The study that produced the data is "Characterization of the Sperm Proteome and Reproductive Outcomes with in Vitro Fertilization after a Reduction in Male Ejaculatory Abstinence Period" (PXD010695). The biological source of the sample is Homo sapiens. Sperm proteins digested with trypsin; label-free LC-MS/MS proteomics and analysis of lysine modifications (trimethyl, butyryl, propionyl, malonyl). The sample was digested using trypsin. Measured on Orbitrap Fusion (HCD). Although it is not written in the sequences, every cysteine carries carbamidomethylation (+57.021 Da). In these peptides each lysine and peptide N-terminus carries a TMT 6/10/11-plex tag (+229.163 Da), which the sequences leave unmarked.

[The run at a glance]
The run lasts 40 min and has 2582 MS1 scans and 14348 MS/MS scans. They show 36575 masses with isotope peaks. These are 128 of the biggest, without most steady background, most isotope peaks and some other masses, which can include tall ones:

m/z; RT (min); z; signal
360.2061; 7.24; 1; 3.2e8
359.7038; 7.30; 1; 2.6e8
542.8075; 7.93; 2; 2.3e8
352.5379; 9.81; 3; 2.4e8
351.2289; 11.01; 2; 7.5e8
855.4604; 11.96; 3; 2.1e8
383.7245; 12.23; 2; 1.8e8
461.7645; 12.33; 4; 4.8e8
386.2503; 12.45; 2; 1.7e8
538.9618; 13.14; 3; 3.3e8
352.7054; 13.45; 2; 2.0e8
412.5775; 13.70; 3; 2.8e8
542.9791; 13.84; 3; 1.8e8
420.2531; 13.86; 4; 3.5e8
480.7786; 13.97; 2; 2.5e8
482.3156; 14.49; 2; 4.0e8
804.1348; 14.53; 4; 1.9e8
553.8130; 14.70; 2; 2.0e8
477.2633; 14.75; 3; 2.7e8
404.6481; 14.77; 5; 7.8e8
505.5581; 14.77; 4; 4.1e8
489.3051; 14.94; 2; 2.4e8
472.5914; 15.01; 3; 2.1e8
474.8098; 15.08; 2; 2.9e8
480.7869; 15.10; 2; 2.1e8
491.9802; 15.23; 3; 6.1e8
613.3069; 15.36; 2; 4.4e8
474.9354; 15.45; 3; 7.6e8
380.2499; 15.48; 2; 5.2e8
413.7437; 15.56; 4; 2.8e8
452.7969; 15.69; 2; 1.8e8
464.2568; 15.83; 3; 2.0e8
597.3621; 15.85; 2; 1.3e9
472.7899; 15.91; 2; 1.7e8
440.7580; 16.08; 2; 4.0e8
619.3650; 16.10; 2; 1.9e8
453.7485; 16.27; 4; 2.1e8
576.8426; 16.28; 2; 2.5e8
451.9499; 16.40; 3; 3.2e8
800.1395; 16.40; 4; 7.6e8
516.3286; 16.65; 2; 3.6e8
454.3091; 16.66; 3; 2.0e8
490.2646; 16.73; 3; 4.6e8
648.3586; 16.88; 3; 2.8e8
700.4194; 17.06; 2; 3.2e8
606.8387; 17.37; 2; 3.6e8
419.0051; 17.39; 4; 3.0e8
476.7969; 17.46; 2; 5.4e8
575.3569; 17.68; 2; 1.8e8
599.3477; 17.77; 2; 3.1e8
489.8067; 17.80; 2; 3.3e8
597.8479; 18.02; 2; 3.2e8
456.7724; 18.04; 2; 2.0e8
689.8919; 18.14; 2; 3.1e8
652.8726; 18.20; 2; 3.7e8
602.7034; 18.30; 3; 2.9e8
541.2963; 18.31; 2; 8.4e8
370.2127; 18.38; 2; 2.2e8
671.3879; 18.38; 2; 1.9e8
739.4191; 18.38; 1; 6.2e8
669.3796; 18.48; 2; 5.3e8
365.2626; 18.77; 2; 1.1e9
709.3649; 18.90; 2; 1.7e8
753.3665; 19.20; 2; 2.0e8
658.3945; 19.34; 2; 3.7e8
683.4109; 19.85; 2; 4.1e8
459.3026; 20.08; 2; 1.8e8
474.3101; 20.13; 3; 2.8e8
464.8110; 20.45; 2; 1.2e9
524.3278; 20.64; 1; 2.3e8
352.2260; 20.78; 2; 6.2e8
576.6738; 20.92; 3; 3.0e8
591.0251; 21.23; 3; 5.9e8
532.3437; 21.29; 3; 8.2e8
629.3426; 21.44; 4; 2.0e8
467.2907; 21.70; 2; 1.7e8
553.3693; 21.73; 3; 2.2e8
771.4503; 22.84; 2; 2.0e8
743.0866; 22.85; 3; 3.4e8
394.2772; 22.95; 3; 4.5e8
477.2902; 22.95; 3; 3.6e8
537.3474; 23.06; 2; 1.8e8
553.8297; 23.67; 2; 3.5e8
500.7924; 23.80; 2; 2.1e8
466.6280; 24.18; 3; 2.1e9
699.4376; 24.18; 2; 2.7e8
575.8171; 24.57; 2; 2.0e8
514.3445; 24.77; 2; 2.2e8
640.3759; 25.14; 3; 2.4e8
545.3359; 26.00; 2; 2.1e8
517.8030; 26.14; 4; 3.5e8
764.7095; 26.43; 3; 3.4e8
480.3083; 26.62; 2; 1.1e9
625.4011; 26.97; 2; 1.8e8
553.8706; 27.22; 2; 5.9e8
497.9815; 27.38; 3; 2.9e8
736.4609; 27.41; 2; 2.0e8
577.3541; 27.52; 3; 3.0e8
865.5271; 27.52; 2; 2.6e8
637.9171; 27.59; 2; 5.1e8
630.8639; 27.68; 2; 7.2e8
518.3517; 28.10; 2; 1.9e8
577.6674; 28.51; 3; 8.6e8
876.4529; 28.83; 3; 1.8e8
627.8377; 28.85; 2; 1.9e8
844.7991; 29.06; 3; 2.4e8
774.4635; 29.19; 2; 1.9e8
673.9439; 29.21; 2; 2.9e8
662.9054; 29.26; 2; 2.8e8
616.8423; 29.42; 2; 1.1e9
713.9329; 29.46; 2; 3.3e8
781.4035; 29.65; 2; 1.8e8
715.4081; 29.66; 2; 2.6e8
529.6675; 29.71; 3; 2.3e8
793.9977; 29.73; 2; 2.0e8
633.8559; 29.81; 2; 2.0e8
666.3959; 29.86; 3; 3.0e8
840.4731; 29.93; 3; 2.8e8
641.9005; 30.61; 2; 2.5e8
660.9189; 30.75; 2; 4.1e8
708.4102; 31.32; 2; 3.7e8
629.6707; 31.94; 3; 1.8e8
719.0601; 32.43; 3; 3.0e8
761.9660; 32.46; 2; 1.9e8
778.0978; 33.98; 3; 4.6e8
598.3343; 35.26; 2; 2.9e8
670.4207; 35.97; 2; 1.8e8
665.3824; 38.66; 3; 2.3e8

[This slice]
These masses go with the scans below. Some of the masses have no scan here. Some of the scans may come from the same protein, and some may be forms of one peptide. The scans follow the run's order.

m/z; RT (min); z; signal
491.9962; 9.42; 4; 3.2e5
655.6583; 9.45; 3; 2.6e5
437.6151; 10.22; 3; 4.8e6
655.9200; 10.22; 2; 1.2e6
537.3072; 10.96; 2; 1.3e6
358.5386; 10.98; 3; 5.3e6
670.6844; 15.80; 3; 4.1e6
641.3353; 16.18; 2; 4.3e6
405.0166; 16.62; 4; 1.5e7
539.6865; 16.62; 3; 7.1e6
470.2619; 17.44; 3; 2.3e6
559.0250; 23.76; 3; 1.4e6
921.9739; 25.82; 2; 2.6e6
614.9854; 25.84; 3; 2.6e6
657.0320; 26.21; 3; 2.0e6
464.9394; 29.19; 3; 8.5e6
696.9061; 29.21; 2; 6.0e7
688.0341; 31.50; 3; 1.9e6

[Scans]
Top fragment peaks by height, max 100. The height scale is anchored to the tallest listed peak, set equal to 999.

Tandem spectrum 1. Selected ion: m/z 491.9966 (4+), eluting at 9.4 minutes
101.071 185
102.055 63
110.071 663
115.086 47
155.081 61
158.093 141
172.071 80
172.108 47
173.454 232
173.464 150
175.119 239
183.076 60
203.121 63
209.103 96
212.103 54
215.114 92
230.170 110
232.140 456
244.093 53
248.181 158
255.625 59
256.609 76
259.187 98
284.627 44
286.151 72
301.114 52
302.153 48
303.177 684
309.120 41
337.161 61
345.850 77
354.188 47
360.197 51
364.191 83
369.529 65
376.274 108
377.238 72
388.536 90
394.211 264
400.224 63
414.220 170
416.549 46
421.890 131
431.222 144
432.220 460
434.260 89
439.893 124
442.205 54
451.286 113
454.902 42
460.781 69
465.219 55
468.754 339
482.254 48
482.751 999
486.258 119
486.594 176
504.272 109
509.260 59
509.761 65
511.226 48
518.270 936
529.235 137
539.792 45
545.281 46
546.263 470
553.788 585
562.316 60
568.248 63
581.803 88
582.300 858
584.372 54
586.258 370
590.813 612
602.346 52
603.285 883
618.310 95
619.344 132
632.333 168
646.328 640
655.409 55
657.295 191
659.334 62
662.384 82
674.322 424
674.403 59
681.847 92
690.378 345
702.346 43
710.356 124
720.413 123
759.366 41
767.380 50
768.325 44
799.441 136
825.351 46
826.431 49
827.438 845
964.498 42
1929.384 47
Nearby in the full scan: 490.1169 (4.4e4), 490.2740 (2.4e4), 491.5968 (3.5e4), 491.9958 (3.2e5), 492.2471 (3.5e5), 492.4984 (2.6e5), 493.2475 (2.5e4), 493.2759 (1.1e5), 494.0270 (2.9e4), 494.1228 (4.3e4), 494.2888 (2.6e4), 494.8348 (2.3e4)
Ranked matches:
1. FGQGAHHAAGQAGNEAGR, 0.99
Ions assigned: 101.071 [imm(Q)] | 102.055 [imm(E)] | 110.071 [imm(H)] | 158.093 [y1-NH3] | 172.071 [int(GN)] | 175.119 [y1] | 209.103 [int(AH)] | 215.114 [y2-NH3] | 230.170 [whole tag] | 232.140 [y2] | 244.093 [int(NE)] | 286.151 [y3-NH3] | 301.114 [int(GNE)] | 303.177 [y3] | 337.161 [int(HAAG)] | 345.850 [b8^3] | 369.529 [b9^3] | 377.238 [b1] | 388.536 [b10^3] | 414.220 [b6^2] | 431.222 [b11^3] | 432.220 [y4] | 434.260 [b2] | 454.902 [b12^3] | 482.751 [b7^2] | 509.260 [b8-H2O^2] | 509.761 [b8-NH3^2] | 518.270 [b8^2] | 529.235 [y5-NH3] | 546.263 [y5] | 553.788 [b9^2] | 562.316 [b3] | 582.300 [b10^2] | 586.258 [y6-NH3] | 603.285 [y6] | 619.344 [b4] | 646.328 [b11^2] | 657.295 [y7-NH3] | 662.384 [a5] | 674.322 [y7] | 681.847 [b12^2] | 690.378 [b5] | 710.356 [b13^2] | 767.380 [b14^2] | 799.441 [a6] | 827.438 [b6] | 964.498 [b7]

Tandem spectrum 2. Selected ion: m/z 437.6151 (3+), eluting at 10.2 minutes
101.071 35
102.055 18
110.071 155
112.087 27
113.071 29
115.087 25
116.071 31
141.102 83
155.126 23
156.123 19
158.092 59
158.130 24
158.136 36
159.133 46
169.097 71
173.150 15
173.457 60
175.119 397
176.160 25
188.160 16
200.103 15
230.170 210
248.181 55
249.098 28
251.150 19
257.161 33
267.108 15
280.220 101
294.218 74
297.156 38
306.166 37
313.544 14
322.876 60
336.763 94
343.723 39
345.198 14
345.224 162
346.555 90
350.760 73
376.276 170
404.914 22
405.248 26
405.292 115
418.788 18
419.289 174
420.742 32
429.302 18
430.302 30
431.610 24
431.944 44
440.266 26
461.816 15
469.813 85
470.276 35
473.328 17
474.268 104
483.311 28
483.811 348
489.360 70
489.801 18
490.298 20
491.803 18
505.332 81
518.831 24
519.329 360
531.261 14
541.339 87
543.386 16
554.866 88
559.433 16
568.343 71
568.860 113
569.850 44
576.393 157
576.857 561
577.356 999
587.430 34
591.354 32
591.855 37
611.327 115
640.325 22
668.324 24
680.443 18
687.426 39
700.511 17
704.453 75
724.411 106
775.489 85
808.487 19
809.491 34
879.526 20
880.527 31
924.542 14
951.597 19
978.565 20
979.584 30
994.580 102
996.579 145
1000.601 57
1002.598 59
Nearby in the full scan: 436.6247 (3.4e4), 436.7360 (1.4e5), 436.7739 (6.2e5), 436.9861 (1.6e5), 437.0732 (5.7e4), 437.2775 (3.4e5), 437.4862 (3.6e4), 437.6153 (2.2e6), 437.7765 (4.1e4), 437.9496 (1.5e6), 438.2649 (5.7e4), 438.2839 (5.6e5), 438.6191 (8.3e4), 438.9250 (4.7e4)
Ranked matches:
1. KLHEAVR, 0.99
Ions assigned: 102.055 [imm(E)] | 110.071 [imm(H)] | 112.087 [imm(R-NH3)] | 158.092 [y1-NH3] | 175.119 [y1] | 230.170 [whole tag] | 257.161 [y2-NH3] | 294.218 [b1^2] | 306.166 [y5^2] | 345.224 [y3] | 350.760 [b2^2] | 419.289 [b3^2] | 431.610 [precursor-H2O^3] | 431.944 [precursor-NH3^3] | 474.268 [y4] | 483.811 [b4^2] | 519.329 [b5^2] | 559.433 [a1] | 568.860 [b6^2] | 587.430 [b1] | 611.327 [y5] | 700.511 [b2] | 724.411 [y6]

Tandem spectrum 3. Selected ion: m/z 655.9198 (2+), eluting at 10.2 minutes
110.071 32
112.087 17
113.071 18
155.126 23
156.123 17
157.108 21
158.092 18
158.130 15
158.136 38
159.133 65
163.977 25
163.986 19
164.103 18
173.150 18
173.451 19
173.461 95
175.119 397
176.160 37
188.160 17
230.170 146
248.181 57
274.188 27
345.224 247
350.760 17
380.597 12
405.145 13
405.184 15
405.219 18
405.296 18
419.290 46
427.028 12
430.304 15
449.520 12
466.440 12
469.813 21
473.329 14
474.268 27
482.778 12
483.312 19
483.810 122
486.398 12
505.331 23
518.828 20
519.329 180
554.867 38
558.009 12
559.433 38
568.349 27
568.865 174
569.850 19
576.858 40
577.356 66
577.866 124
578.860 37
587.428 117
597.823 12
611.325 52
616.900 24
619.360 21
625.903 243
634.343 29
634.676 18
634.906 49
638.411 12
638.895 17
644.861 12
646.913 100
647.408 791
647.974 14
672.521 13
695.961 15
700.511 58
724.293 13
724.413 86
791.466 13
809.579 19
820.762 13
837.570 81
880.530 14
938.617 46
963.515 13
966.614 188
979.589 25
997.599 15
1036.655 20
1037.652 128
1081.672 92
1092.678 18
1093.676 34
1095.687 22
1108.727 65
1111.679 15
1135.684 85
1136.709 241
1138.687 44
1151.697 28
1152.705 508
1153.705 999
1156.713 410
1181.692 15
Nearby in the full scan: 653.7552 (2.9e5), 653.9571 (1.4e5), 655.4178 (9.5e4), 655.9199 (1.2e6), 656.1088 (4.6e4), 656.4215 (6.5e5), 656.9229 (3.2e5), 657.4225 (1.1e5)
The same neutral mass as scan 2, at another charge and at about the same time. The peaks in common include scan 2's b4^2, b5^2, b6^2, y1, y3, y4, y5 and y6.
Ranked matches:
1. KLHEAVR, 0.99
Ions assigned: 110.071 [imm(H)] | 112.087 [imm(R-NH3)] | 157.108 [y1-H2O] | 158.092 [y1-NH3] | 175.119 [y1] | 230.170 [whole tag] | 274.188 [y2] | 345.224 [y3] | 474.268 [y4] | 483.810 [b4^2] | 519.329 [b5^2] | 559.433 [a1] | 568.865 [b6^2] | 587.428 [b1] | 611.325 [y5] | 646.913 [precursor-H2O^2] | 647.408 [precursor-NH3^2] | 672.521 [a2] | 700.511 [b2] | 724.413 [y6] | 809.579 [a3] | 837.570 [b3] | 938.617 [a4] | 966.614 [b4] | 1037.652 [b5] | 1108.727 [a6] | 1136.709 [b6]

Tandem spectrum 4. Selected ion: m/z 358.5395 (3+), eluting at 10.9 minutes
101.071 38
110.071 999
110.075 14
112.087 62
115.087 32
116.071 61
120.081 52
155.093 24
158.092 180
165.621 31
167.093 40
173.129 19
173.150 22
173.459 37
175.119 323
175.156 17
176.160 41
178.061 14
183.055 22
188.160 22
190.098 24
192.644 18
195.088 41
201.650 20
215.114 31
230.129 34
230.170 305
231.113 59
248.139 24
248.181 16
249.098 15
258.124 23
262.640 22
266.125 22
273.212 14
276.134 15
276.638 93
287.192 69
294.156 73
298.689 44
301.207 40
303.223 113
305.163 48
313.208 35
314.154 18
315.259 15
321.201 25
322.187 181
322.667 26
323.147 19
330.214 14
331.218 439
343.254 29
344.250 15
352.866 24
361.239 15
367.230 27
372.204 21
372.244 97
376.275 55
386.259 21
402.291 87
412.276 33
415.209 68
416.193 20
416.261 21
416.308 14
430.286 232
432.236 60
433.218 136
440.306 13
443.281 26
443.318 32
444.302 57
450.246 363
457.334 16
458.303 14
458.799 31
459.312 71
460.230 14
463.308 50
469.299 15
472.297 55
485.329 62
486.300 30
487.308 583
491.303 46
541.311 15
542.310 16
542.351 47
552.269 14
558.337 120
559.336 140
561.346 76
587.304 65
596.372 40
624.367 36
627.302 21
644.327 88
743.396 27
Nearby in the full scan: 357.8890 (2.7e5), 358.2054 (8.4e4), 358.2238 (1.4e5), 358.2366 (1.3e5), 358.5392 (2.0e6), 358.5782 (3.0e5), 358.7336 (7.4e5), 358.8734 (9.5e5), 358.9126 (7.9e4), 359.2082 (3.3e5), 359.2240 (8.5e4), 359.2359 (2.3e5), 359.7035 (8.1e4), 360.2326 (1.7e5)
Ranked matches:
1. TVGHQFR, 0.99
Ions assigned: 101.071 [imm(Q)] | 110.071 [imm(H)] | 112.087 [imm(R-NH3)] | 120.081 [imm(F)] | 158.092 [y1-NH3] | 167.093 [int(GH-CO)] | 175.119 [y1] | 195.088 [int(GH)] | 230.170 [whole tag] | 248.139 [int(QF-CO)] | 266.125 [int(HQ)] | 276.134 [int(QF)] | 294.156 [y4^2] | 303.223 [a1] | 305.163 [y2-NH3] | 314.154 [y5-NH3^2] | 322.187 [y2] | 322.667 [y5^2] | 323.147 [int(GHQ)] | 331.218 [b1] | 352.866 [precursor-NH3^3] | 372.204 [y6^2] | 402.291 [a2] | 412.276 [b2-H2O] | 430.286 [b2] | 432.236 [y3-H2O] | 433.218 [y3-NH3] | 450.246 [y3] | 459.312 [a3] | 469.299 [b3-H2O] | 487.308 [b3] | 587.304 [y4] | 596.372 [a4] | 624.367 [b4] | 627.302 [y5-NH3] | 644.327 [y5] | 743.396 [y6]

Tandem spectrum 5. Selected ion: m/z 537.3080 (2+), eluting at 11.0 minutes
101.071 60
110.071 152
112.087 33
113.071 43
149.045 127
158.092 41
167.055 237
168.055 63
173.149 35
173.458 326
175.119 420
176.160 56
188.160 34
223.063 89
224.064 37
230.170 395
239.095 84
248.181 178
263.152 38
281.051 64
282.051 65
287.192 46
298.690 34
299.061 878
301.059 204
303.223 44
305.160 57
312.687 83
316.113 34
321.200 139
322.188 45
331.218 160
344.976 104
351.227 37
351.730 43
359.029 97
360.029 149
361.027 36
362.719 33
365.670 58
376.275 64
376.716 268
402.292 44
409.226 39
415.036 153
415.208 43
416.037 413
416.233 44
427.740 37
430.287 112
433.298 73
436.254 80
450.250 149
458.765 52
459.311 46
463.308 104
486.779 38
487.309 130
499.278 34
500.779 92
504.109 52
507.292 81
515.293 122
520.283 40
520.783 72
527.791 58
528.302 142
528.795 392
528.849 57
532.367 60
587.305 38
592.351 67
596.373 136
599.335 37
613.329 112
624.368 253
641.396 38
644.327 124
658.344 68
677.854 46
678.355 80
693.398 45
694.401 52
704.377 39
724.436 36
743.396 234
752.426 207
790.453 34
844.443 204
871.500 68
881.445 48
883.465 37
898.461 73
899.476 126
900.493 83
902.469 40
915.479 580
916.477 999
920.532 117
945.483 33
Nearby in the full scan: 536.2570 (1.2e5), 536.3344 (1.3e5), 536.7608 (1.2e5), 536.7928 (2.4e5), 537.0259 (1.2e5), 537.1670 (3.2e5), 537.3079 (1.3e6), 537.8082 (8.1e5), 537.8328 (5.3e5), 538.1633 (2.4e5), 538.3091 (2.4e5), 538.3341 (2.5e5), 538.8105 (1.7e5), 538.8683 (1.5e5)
Same neutral mass as scan 4, in a different charge state and at about the same time. Recurring here: that scan's b3, b4, y1, y2, y3, y4, y5 and y6.
Ranked matches:
1. TVGHQFR, 0.99
Ions assigned: 101.071 [imm(Q)] | 110.071 [imm(H)] | 112.087 [imm(R-NH3)] | 158.092 [y1-NH3] | 175.119 [y1] | 230.170 [whole tag] | 303.223 [a1] | 305.160 [y2-NH3] | 312.687 [b4^2] | 322.188 [y2] | 331.218 [b1] | 376.716 [b5^2] | 402.292 [a2] | 430.287 [b2] | 450.250 [y3] | 459.311 [a3] | 487.309 [b3] | 528.302 [precursor-H2O^2] | 528.795 [precursor-NH3^2] | 587.305 [y4] | 596.373 [a4] | 624.368 [b4] | 644.327 [y5] | 724.436 [a5] | 743.396 [y6] | 752.426 [b5]

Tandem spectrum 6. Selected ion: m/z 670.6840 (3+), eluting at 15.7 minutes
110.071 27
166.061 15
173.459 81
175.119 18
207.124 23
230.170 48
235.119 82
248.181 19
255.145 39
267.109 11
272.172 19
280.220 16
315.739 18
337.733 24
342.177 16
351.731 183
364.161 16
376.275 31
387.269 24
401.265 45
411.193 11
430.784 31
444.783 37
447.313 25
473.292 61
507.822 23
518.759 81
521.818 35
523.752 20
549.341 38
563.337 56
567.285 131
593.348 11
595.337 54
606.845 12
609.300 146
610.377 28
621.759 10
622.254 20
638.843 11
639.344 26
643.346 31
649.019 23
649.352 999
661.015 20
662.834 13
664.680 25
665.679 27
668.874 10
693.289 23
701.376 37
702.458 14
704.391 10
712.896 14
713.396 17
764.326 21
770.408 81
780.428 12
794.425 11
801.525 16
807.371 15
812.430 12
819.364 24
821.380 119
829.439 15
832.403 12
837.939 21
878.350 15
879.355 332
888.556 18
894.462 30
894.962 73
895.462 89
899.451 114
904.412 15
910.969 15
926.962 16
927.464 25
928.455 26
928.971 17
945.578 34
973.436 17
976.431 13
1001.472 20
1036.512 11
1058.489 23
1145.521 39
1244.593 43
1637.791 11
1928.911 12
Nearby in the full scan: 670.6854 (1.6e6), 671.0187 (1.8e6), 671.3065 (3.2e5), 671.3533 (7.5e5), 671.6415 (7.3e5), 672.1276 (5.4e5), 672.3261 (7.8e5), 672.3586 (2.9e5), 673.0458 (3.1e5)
Ranked matches:
1. KDVSGPM[Oxidation]PDSYSPR, 0.99
Ions assigned: 175.119 [y1] | 230.170 [whole tag] | 255.145 [y2-NH3] | 272.172 [y2] | 342.177 [y3-NH3] | 351.731 [b2^2] | 401.265 [b3^2] | 411.193 [y7^2] | 444.783 [b4^2] | 473.292 [b5^2] | 521.818 [b6^2] | 595.337 [b7^2] | 609.300 [y5] | 649.352 [precursor-CH4SO^3] | 664.680 [precursor-H2O^3] | 701.376 [b9^2] | 702.458 [b2] | 801.525 [b3] | 821.380 [y7] | 888.556 [b4] | 904.412 [y8-CH4SO] | 945.578 [b5] | 1001.472 [y9-CH4SO] | 1058.489 [y10-CH4SO] | 1145.521 [y11-CH4SO] | 1244.593 [y12-CH4SO]

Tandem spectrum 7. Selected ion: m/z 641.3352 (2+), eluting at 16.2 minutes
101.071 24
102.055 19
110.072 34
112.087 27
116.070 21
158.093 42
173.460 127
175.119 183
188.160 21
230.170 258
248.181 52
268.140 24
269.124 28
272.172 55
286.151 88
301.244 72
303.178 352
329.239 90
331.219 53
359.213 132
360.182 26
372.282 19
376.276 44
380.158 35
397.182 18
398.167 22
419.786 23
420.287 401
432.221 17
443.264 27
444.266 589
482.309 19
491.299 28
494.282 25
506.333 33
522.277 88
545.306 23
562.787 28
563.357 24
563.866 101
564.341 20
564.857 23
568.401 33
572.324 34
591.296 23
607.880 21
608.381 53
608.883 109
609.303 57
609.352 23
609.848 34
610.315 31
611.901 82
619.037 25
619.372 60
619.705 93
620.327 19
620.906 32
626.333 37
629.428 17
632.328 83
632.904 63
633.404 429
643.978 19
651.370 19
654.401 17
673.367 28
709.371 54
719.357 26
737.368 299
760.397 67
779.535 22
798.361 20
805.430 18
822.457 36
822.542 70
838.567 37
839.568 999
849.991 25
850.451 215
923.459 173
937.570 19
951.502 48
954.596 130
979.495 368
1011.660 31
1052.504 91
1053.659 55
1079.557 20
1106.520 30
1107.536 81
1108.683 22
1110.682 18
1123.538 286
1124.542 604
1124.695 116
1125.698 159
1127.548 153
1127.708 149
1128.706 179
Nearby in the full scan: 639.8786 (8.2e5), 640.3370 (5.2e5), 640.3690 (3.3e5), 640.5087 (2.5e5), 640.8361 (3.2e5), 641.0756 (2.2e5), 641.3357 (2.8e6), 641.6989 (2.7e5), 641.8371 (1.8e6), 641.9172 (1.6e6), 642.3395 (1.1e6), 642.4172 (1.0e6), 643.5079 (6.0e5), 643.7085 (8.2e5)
Ranked matches:
1. EYSQLEQR, 0.99
Ions assigned: 101.071 [imm(Q)] | 102.055 [imm(E)] | 112.087 [imm(R-NH3)] | 158.093 [y1-NH3] | 175.119 [y1] | 230.170 [whole tag] | 286.151 [y2-NH3] | 303.178 [y2] | 331.219 [a1] | 359.213 [b1] | 432.221 [y3] | 494.282 [a2] | 522.277 [b2] | 545.306 [y4] | 591.296 [b3-H2O] | 609.303 [b3] | 632.328 [precursor-H2O^2] | 673.367 [y5] | 709.371 [a4] | 719.357 [b4-H2O] | 737.368 [b4] | 760.397 [y6] | 822.457 [a5] | 850.451 [b5] | 923.459 [y7] | 951.502 [a6] | 979.495 [b6]
Apparently also in the isolation window: VDPIKPR, 2+, precursor 641.92. Ions: 272.172 [y2] | 444.266 [b2] | 629.428 [y3] | 654.401 [b4] | 839.568 [y5] | 954.596 [y6] | 1011.660 [b5]

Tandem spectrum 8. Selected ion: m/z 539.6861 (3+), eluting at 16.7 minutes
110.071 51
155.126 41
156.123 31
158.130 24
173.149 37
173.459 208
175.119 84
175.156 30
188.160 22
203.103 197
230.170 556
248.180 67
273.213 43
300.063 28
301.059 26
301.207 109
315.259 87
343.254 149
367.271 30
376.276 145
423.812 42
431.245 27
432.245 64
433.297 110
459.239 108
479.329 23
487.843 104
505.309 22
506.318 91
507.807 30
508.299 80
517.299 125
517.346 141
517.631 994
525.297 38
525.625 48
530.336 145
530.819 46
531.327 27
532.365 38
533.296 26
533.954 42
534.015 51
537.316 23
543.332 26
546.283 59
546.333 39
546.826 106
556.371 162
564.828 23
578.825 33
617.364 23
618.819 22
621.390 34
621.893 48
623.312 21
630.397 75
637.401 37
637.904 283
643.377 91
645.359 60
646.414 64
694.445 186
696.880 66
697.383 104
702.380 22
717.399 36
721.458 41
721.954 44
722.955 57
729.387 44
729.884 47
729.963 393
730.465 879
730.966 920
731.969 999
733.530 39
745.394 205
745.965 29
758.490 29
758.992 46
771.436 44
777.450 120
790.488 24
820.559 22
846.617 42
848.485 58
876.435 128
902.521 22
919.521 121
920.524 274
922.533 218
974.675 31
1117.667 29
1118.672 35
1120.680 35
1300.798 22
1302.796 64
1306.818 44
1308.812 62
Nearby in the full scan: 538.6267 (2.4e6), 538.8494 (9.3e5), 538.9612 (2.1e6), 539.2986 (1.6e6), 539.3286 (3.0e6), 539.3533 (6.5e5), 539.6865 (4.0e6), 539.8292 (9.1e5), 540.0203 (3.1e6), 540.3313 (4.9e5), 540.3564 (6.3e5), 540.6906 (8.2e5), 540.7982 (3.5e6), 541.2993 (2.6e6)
Ranked matches:
1. IYHQLKK, 0.90
Ions assigned: 110.071 [imm(H)] | 230.170 [whole tag] | 315.259 [a1] | 343.254 [b1] | 367.271 [y2^2] | 376.276 [y1] | 423.812 [y3^2] | 479.329 [y4-NH3^2] | 487.843 [y4^2] | 506.318 [b2] | 534.015 [precursor-NH3^3] | 556.371 [y5^2] | 621.390 [b6^2] | 621.893 [b6^2 iso1] | 637.904 [y6^2] | 643.377 [b3] | 733.530 [y2] | 771.436 [b4] | 846.617 [y3] | 974.675 [y4]

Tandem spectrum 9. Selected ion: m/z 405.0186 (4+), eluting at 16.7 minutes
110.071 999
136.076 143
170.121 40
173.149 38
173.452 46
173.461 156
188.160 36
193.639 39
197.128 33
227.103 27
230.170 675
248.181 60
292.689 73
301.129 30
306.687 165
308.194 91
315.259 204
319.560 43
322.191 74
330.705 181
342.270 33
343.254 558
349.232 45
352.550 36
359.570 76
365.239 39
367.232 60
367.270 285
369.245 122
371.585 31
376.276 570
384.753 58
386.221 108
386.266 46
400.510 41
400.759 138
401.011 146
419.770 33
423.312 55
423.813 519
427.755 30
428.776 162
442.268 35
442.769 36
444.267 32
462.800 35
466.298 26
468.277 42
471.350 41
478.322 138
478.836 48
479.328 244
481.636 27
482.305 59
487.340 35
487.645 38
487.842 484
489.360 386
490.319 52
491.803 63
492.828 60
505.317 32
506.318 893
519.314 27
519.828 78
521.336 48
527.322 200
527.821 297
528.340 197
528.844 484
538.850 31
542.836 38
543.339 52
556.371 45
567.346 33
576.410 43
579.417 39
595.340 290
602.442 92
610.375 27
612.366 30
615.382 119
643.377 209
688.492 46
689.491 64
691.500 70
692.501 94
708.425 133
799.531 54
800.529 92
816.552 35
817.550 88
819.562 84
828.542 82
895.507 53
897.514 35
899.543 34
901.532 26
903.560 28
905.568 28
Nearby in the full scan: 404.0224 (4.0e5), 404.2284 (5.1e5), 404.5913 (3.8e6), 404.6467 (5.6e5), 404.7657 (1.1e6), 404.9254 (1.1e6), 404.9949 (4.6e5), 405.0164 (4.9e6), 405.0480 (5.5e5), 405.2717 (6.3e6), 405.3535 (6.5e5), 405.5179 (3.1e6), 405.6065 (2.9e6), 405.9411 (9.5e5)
The same neutral mass as scan 8, at another charge and at about the same time. Recurring here: that scan's b1, b2, b3, y1, y2^2, y3^2, y4^2 and y5^2.
Ranked matches:
1. IYHQLKK, 0.99
Ions assigned: 110.071 [imm(H)] | 136.076 [imm(Y)] | 230.170 [whole tag] | 301.129 [int(YH)] | 315.259 [a1] | 322.191 [b3^2] | 343.254 [b1] | 367.270 [y2^2] | 376.276 [y1] | 386.221 [b4^2] | 400.510 [precursor-H2O^4] | 400.759 [precursor-NH3^4] | 401.011 [precursor-NH3^4 iso1] | 423.813 [y3^2] | 471.350 [int(LK)] | 478.322 [a2] | 479.328 [y4-NH3^2] | 487.842 [y4^2] | 506.318 [b2] | 556.371 [y5^2] | 615.382 [a3] | 643.377 [b3]

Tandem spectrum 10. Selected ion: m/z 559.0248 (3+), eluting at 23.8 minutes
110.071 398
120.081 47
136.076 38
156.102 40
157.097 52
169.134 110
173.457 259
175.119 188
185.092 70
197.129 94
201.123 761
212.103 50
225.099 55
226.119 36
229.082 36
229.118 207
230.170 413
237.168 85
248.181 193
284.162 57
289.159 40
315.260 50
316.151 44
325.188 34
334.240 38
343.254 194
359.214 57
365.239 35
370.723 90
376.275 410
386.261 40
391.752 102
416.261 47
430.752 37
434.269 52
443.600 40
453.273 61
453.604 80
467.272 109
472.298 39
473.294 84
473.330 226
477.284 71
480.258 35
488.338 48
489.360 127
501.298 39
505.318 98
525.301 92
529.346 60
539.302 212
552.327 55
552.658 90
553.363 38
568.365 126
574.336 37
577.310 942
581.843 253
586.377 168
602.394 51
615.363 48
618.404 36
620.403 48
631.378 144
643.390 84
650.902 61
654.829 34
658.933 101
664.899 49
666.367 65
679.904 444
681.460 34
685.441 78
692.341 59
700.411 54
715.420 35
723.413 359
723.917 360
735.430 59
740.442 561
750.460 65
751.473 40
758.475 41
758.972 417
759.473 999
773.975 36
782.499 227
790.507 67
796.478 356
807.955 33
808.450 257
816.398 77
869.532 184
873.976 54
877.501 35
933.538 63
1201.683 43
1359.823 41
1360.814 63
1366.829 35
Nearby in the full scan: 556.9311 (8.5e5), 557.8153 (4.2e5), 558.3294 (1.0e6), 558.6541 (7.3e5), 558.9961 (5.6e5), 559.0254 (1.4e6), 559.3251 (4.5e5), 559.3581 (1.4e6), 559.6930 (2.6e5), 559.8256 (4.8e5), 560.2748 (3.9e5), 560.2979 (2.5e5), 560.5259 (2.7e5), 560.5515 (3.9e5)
Ranked matches:
1. ELVEKLEK, 0.85
2. ELEVKELK, 0.05
Ions assigned, taking the likeliest candidate: 230.170 [whole tag] | 359.214 [b1] | 376.275 [y1] | 472.298 [b2] | 488.338 [y4^2] | 505.318 [y2] | 553.363 [b3-H2O] | 602.394 [y6^2] | 618.404 [y3] | 658.933 [y7^2] | 700.411 [b4]
Apparently also in the isolation window: LPQLDHPNLIQR, 3+, precursor 558.33. Ions: 175.119 [y1] | 416.261 [y3] | 529.346 [y4] | 568.365 [b3] | 643.390 [y5] | 740.442 [y6] | 796.478 [b5] | 877.501 [y7] | 933.538 [b6]

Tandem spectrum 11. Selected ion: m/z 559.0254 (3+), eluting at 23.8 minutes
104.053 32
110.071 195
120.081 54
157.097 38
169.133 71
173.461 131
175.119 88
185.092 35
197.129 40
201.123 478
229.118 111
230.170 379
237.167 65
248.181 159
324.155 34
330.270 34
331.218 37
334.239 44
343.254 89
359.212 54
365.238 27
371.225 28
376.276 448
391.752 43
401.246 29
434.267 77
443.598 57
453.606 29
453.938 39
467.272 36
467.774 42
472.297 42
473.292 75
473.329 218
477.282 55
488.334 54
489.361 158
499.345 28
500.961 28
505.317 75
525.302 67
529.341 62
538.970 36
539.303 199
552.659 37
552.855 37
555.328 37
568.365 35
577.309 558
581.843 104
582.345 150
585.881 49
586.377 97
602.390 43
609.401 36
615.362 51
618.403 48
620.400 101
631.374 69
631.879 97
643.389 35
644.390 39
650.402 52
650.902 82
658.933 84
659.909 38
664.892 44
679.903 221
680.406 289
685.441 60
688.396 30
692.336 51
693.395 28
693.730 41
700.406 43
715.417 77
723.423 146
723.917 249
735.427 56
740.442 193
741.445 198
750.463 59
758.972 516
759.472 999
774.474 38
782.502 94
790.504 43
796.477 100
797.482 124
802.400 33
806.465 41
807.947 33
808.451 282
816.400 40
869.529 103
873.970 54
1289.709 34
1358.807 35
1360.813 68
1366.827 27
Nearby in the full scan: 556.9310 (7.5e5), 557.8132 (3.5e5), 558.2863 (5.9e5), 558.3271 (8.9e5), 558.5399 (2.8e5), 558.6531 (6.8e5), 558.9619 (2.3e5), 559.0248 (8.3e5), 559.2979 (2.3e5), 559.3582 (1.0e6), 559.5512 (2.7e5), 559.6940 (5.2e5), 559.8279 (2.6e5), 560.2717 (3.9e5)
The same precursor as scan 10 and at about the same time. Recurring here: that scan's b2, b4, y1, y2, y3, y4^2, y6^2 and y7^2.
Ranked matches:
1. ELVEKLEK, 0.90
Ions assigned: 230.170 [whole tag] | 331.218 [a1] | 359.212 [b1] | 376.276 [y1] | 472.297 [b2] | 488.334 [y4^2] | 505.317 [y2] | 529.341 [b5^2] | 552.855 [y5^2] | 585.881 [b6^2] | 602.390 [y6^2] | 618.403 [y3] | 650.402 [b7^2] | 650.902 [b7^2 iso1] | 658.933 [y7^2] | 700.406 [b4]
Apparently also in the isolation window: LPQLDHPNLIQR, 3+, precursor 558.33. Ions: 175.119 [y1] | 568.365 [b3] | 643.389 [y5] | 740.442 [y6] | 796.477 [b5]

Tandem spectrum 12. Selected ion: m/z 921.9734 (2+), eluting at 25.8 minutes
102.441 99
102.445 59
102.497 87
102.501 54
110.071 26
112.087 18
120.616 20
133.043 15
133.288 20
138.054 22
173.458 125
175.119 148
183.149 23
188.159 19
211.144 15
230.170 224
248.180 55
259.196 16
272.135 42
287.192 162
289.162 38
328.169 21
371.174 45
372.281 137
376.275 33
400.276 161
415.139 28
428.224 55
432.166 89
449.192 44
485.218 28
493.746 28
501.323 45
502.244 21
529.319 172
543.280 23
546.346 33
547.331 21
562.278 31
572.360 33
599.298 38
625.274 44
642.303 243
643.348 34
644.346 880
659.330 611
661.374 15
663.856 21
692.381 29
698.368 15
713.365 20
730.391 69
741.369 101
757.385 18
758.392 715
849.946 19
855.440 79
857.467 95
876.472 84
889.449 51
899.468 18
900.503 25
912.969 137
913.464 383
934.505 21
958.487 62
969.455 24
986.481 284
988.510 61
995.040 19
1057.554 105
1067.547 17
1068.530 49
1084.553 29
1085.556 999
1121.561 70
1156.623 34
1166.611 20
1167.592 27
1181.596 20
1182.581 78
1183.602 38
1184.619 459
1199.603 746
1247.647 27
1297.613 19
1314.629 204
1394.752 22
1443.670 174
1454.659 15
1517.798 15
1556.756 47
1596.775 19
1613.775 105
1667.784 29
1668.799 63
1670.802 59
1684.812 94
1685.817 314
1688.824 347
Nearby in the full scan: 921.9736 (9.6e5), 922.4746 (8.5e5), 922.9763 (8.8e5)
Ranked matches:
1. GIEDNPMVVPLCNR, 0.99
Ions assigned: 112.087 [imm(R-NH3)] | 133.043 [imm(C(cam))] | 175.119 [y1] | 183.149 [int(PL-CO)] | 211.144 [int(PL)] | 230.170 [whole tag] | 259.196 [a1] | 272.135 [y2-NH3] | 287.192 [b1] | 289.162 [y2] | 328.169 [int(PMV)] | 371.174 [int(PLC)] | 372.281 [a2] | 400.276 [b2] | 432.166 [y3-NH3] | 449.192 [y3] | 485.218 [int(PLCN)] | 501.323 [a3] | 529.319 [b3] | 543.280 [y9^2] | 562.278 [y4] | 642.303 [y5-NH3] | 644.346 [b4] | 659.330 [y5] | 730.391 [a5] | 741.369 [b5-NH3] | 758.392 [b5] | 855.440 [b6] | 857.467 [y7] | 912.969 [precursor-H2O^2] | 913.464 [precursor-NH3^2] | 958.487 [a7] | 969.455 [b7-NH3] | 986.481 [b7] | 988.510 [y8] | 1057.554 [a8] | 1067.547 [b8-H2O] | 1068.530 [b8-NH3] | 1085.556 [b8] | 1156.623 [a9] | 1166.611 [b9-H2O] | 1167.592 [b9-NH3] | 1182.581 [y10-NH3] | 1184.619 [b9] | 1199.603 [y10] | 1297.613 [y11-NH3] | 1314.629 [y11] | 1394.752 [b11] | 1443.670 [y12] | 1556.756 [y13]

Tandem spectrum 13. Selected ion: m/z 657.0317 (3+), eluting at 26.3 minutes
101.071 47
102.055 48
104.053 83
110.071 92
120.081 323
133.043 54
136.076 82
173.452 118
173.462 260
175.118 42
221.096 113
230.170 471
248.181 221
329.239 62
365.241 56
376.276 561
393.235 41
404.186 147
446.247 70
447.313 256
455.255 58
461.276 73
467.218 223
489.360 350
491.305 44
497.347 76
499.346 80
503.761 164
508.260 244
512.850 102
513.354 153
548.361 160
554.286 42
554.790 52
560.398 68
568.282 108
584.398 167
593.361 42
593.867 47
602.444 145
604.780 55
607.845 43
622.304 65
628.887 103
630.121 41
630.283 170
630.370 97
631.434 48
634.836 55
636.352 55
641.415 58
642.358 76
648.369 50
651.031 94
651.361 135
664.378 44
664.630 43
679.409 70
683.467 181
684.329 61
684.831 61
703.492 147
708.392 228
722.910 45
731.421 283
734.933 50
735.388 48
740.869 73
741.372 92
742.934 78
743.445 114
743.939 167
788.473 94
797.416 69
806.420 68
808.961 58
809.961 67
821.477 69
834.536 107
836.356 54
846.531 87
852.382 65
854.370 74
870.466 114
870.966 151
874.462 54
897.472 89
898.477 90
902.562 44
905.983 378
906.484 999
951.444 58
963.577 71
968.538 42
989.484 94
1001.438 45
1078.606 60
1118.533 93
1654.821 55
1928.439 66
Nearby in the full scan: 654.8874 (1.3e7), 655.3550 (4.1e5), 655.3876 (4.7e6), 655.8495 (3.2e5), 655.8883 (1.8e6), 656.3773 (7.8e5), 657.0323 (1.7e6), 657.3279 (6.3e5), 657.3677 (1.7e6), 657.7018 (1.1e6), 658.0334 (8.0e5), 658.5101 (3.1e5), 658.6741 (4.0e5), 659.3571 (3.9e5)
Ranked matches:
1. YDNLRDEMTIIK, 0.99
Ions assigned: 102.055 [imm(E)] | 104.053 [imm(M)] | 136.076 [imm(Y)] | 230.170 [whole tag] | 365.241 [a1] | 376.276 [y1] | 393.235 [b1] | 446.247 [b5^2] | 489.360 [y2] | 503.761 [b6^2] | 508.260 [b2] | 568.282 [b7^2] | 602.444 [y3] | 622.304 [b3] | 651.031 [precursor-H2O^3] | 651.361 [precursor-NH3^3] | 684.329 [b9^2] | 684.831 [b9^2 iso1] | 703.492 [y4] | 722.910 [y10-NH3^2] | 731.421 [y10^2] | 735.388 [b4] | 740.869 [b10^2] | 741.372 [b10^2 iso1] | 797.416 [b11^2] | 834.536 [y5] | 874.462 [b5-NH3] | 963.577 [y6] | 989.484 [b6-NH3] | 1078.606 [y7] | 1118.533 [b7-NH3]

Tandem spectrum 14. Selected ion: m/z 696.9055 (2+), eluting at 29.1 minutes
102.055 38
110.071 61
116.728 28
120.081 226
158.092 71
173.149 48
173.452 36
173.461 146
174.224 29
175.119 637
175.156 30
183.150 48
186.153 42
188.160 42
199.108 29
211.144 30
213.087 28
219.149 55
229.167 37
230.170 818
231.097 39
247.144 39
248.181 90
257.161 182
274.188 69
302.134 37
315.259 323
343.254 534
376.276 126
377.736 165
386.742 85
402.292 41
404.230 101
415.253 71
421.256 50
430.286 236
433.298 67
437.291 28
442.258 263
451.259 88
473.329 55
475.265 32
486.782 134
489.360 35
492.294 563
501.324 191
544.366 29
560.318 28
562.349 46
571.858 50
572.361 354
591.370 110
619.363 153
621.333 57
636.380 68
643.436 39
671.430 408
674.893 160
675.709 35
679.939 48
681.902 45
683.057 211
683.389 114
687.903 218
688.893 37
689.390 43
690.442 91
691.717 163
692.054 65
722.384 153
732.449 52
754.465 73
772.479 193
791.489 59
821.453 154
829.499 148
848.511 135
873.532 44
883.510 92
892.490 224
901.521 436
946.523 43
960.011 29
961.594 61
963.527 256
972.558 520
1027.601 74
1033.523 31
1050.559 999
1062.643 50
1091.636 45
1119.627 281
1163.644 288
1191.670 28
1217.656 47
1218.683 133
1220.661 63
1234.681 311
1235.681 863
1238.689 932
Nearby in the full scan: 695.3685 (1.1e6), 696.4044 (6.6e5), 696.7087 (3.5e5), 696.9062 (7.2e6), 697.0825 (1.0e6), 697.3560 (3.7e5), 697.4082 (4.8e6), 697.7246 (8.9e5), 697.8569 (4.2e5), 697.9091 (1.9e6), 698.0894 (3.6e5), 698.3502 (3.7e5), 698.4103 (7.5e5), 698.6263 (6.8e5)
Ranked matches:
1. LSAAVTEAFVR, 0.99
Ions assigned: 102.055 [imm(E)] | 120.081 [imm(F)] | 158.092 [y1-NH3] | 175.119 [y1] | 213.087 [int(TE-H2O)] | 219.149 [int(FV-CO)] | 230.170 [whole tag] | 231.097 [int(TE)] | 247.144 [int(FV)] | 257.161 [y2-NH3] | 274.188 [y2] | 302.134 [int(TEA)] | 315.259 [a1] | 343.254 [b1] | 402.292 [a2] | 404.230 [y3-NH3] | 421.256 [y3] | 430.286 [b2] | 473.329 [a3] | 475.265 [y4-NH3] | 492.294 [y4] | 501.324 [b3] | 544.366 [a4] | 572.361 [b4] | 621.333 [y5] | 643.436 [a5] | 671.430 [b5] | 687.903 [precursor-H2O^2] | 722.384 [y6] | 754.465 [b6-H2O] | 772.479 [b6] | 821.453 [y7] | 883.510 [b7-H2O] | 892.490 [y8] | 901.521 [b7] | 963.527 [y9] | 972.558 [b8] | 1033.523 [y10-NH3] | 1050.559 [y10] | 1091.636 [a9] | 1119.627 [b9] | 1218.683 [b10]

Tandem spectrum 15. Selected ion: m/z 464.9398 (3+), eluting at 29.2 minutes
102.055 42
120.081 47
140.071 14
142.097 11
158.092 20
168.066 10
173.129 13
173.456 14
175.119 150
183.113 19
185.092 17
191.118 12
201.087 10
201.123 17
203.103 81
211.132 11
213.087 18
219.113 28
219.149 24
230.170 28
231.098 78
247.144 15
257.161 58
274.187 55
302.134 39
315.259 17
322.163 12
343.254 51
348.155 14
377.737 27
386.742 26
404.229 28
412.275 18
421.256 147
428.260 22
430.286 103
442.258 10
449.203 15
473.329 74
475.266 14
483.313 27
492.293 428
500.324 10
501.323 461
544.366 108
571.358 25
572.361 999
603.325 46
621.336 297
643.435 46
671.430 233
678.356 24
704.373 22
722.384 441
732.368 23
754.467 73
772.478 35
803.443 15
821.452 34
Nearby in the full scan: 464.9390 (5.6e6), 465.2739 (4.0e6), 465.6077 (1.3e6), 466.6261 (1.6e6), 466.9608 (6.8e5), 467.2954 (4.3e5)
Same neutral mass as scan 14, in a different charge state and at about the same time. The peaks in common include that scan's b6, y1, y2, y3, y4, y5, y6 and y7.
Ranked matches:
1. LSAAVTEAFVR, 0.99
Ions assigned: 102.055 [imm(E)] | 120.081 [imm(F)] | 158.092 [y1-NH3] | 173.129 [int(VT-CO)] | 175.119 [y1] | 183.113 [int(VT-H2O)] | 191.118 [int(AF-CO)] | 201.087 [int(EA)] | 201.123 [int(VT)] | 203.103 [int(TE-CO)] | 211.132 [y3^2] | 213.087 [int(TE-H2O)] | 219.113 [int(AF)] | 219.149 [int(FV-CO)] | 230.170 [whole tag] | 231.098 [int(TE)] | 247.144 [int(FV)] | 257.161 [y2-NH3] | 274.187 [y2] | 302.134 [int(TEA)] | 315.259 [a1] | 343.254 [b1] | 348.155 [int(EAF)] | 404.229 [y3-NH3] | 412.275 [b2-H2O] | 421.256 [y3] | 430.286 [b2] | 449.203 [int(TEAF)] | 473.329 [a3] | 475.266 [y4-NH3] | 483.313 [b3-H2O] | 492.293 [y4] | 501.323 [b3] | 544.366 [a4] | 572.361 [b4] | 603.325 [y5-H2O] | 621.336 [y5] | 643.435 [a5] | 671.430 [b5] | 704.373 [y6-H2O] | 722.384 [y6] | 754.467 [b6-H2O] | 772.478 [b6] | 803.443 [y7-H2O] | 821.452 [y7]

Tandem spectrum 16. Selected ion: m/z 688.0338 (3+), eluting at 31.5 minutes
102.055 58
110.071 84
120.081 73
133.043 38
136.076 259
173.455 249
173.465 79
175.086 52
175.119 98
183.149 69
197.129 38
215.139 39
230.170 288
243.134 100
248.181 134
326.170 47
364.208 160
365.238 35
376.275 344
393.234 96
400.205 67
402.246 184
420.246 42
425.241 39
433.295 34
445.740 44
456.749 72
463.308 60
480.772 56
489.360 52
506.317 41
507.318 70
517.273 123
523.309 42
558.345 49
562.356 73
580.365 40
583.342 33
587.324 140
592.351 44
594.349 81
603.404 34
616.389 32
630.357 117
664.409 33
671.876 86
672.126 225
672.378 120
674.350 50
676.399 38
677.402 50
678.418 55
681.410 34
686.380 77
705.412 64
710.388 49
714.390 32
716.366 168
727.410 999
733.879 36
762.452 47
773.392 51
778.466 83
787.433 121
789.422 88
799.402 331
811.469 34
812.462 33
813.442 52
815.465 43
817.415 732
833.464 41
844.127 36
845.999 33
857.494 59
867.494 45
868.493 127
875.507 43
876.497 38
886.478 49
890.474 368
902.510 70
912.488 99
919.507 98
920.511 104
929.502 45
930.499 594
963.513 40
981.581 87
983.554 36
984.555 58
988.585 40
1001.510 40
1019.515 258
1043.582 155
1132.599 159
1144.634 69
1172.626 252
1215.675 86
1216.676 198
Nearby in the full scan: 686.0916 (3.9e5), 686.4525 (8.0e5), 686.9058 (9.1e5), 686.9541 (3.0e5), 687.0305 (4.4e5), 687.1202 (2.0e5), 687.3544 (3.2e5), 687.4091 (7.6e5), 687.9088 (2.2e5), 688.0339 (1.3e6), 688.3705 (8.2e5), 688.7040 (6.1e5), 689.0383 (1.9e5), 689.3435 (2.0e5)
Ranked matches:
1. LEDETILEYPIDVQR, 0.99
Ions assigned: 102.055 [imm(E)] | 136.076 [imm(Y)] | 175.119 [y1] | 197.129 [int(TI-H2O)] | 215.139 [int(TI)] | 230.170 [whole tag] | 243.134 [int(LE)] | 326.170 [int(PID)] | 364.208 [y6^2] | 402.246 [y3] | 425.241 [int(PIDV)] | 445.740 [y7^2] | 517.273 [y4] | 587.324 [b3] | 630.357 [y5] | 710.388 [y6-NH3] | 716.366 [b4] | 727.410 [y6] | 789.422 [a5] | 799.402 [b5-H2O] | 817.415 [b5] | 890.474 [y7] | 912.488 [b6-H2O] | 930.499 [b6] | 1001.510 [y8-H2O] | 1019.515 [y8] | 1043.582 [b7] | 1132.599 [y9] | 1144.634 [a8] | 1172.626 [b8]

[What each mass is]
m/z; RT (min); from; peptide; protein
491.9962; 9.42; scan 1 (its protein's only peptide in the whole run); FGQGAHHAAGQAGNEAGR; SBSN (rests on one peptide)
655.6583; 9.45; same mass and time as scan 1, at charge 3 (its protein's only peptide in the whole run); FGQGAHHAAGQAGNEAGR; SBSN (rests on one peptide)
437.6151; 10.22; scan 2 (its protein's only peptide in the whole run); KLHEAVR; CUL4A (rests on one peptide)
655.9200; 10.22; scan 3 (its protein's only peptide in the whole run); KLHEAVR; CUL4A (rests on one peptide)
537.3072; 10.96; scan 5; TVGHQFR; MYO5B (or a close relative)
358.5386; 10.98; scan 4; TVGHQFR; MYO5B (or a close relative)
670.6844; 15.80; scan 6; KDVSGPM[Oxidation]PDSYSPR; VARS1
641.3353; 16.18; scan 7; EYSQLEQR; MYO5B
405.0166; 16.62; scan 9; IYHQLKK; VARS1
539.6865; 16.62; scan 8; IYHQLKK; VARS1
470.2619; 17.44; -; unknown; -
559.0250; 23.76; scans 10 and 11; ELVEKLEK; MYO5B
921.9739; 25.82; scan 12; GIEDNPMVVPLCNR; VARS1
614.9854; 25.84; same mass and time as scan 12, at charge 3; GIEDNPMVVPLCNR; VARS1
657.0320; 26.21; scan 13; YDNLRDEMTIIK; MYO5B
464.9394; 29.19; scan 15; LSAAVTEAFVR; VARS1
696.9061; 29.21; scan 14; LSAAVTEAFVR; VARS1
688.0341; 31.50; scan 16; LEDETILEYPIDVQR; MYO5B

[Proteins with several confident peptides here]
- Scans 4, 5, 7, 10, 11, 13 and 16: 5 peptides of Unconventional myosin-Vb (MYO5B, Q9ULV0). These scans cover residues 42-56, 631-637, 1073-1092 and 1411-1418 of its 1848 residues. 1 of the peptides could also come from a close relative.
- Scans 6, 8, 9, 12, 14 and 15: 4 peptides of Valine--tRNA ligase (VARS1, P26640). These scans cover residues 290-303, 427-433, 451-461 and 652-665 of its 1264 residues.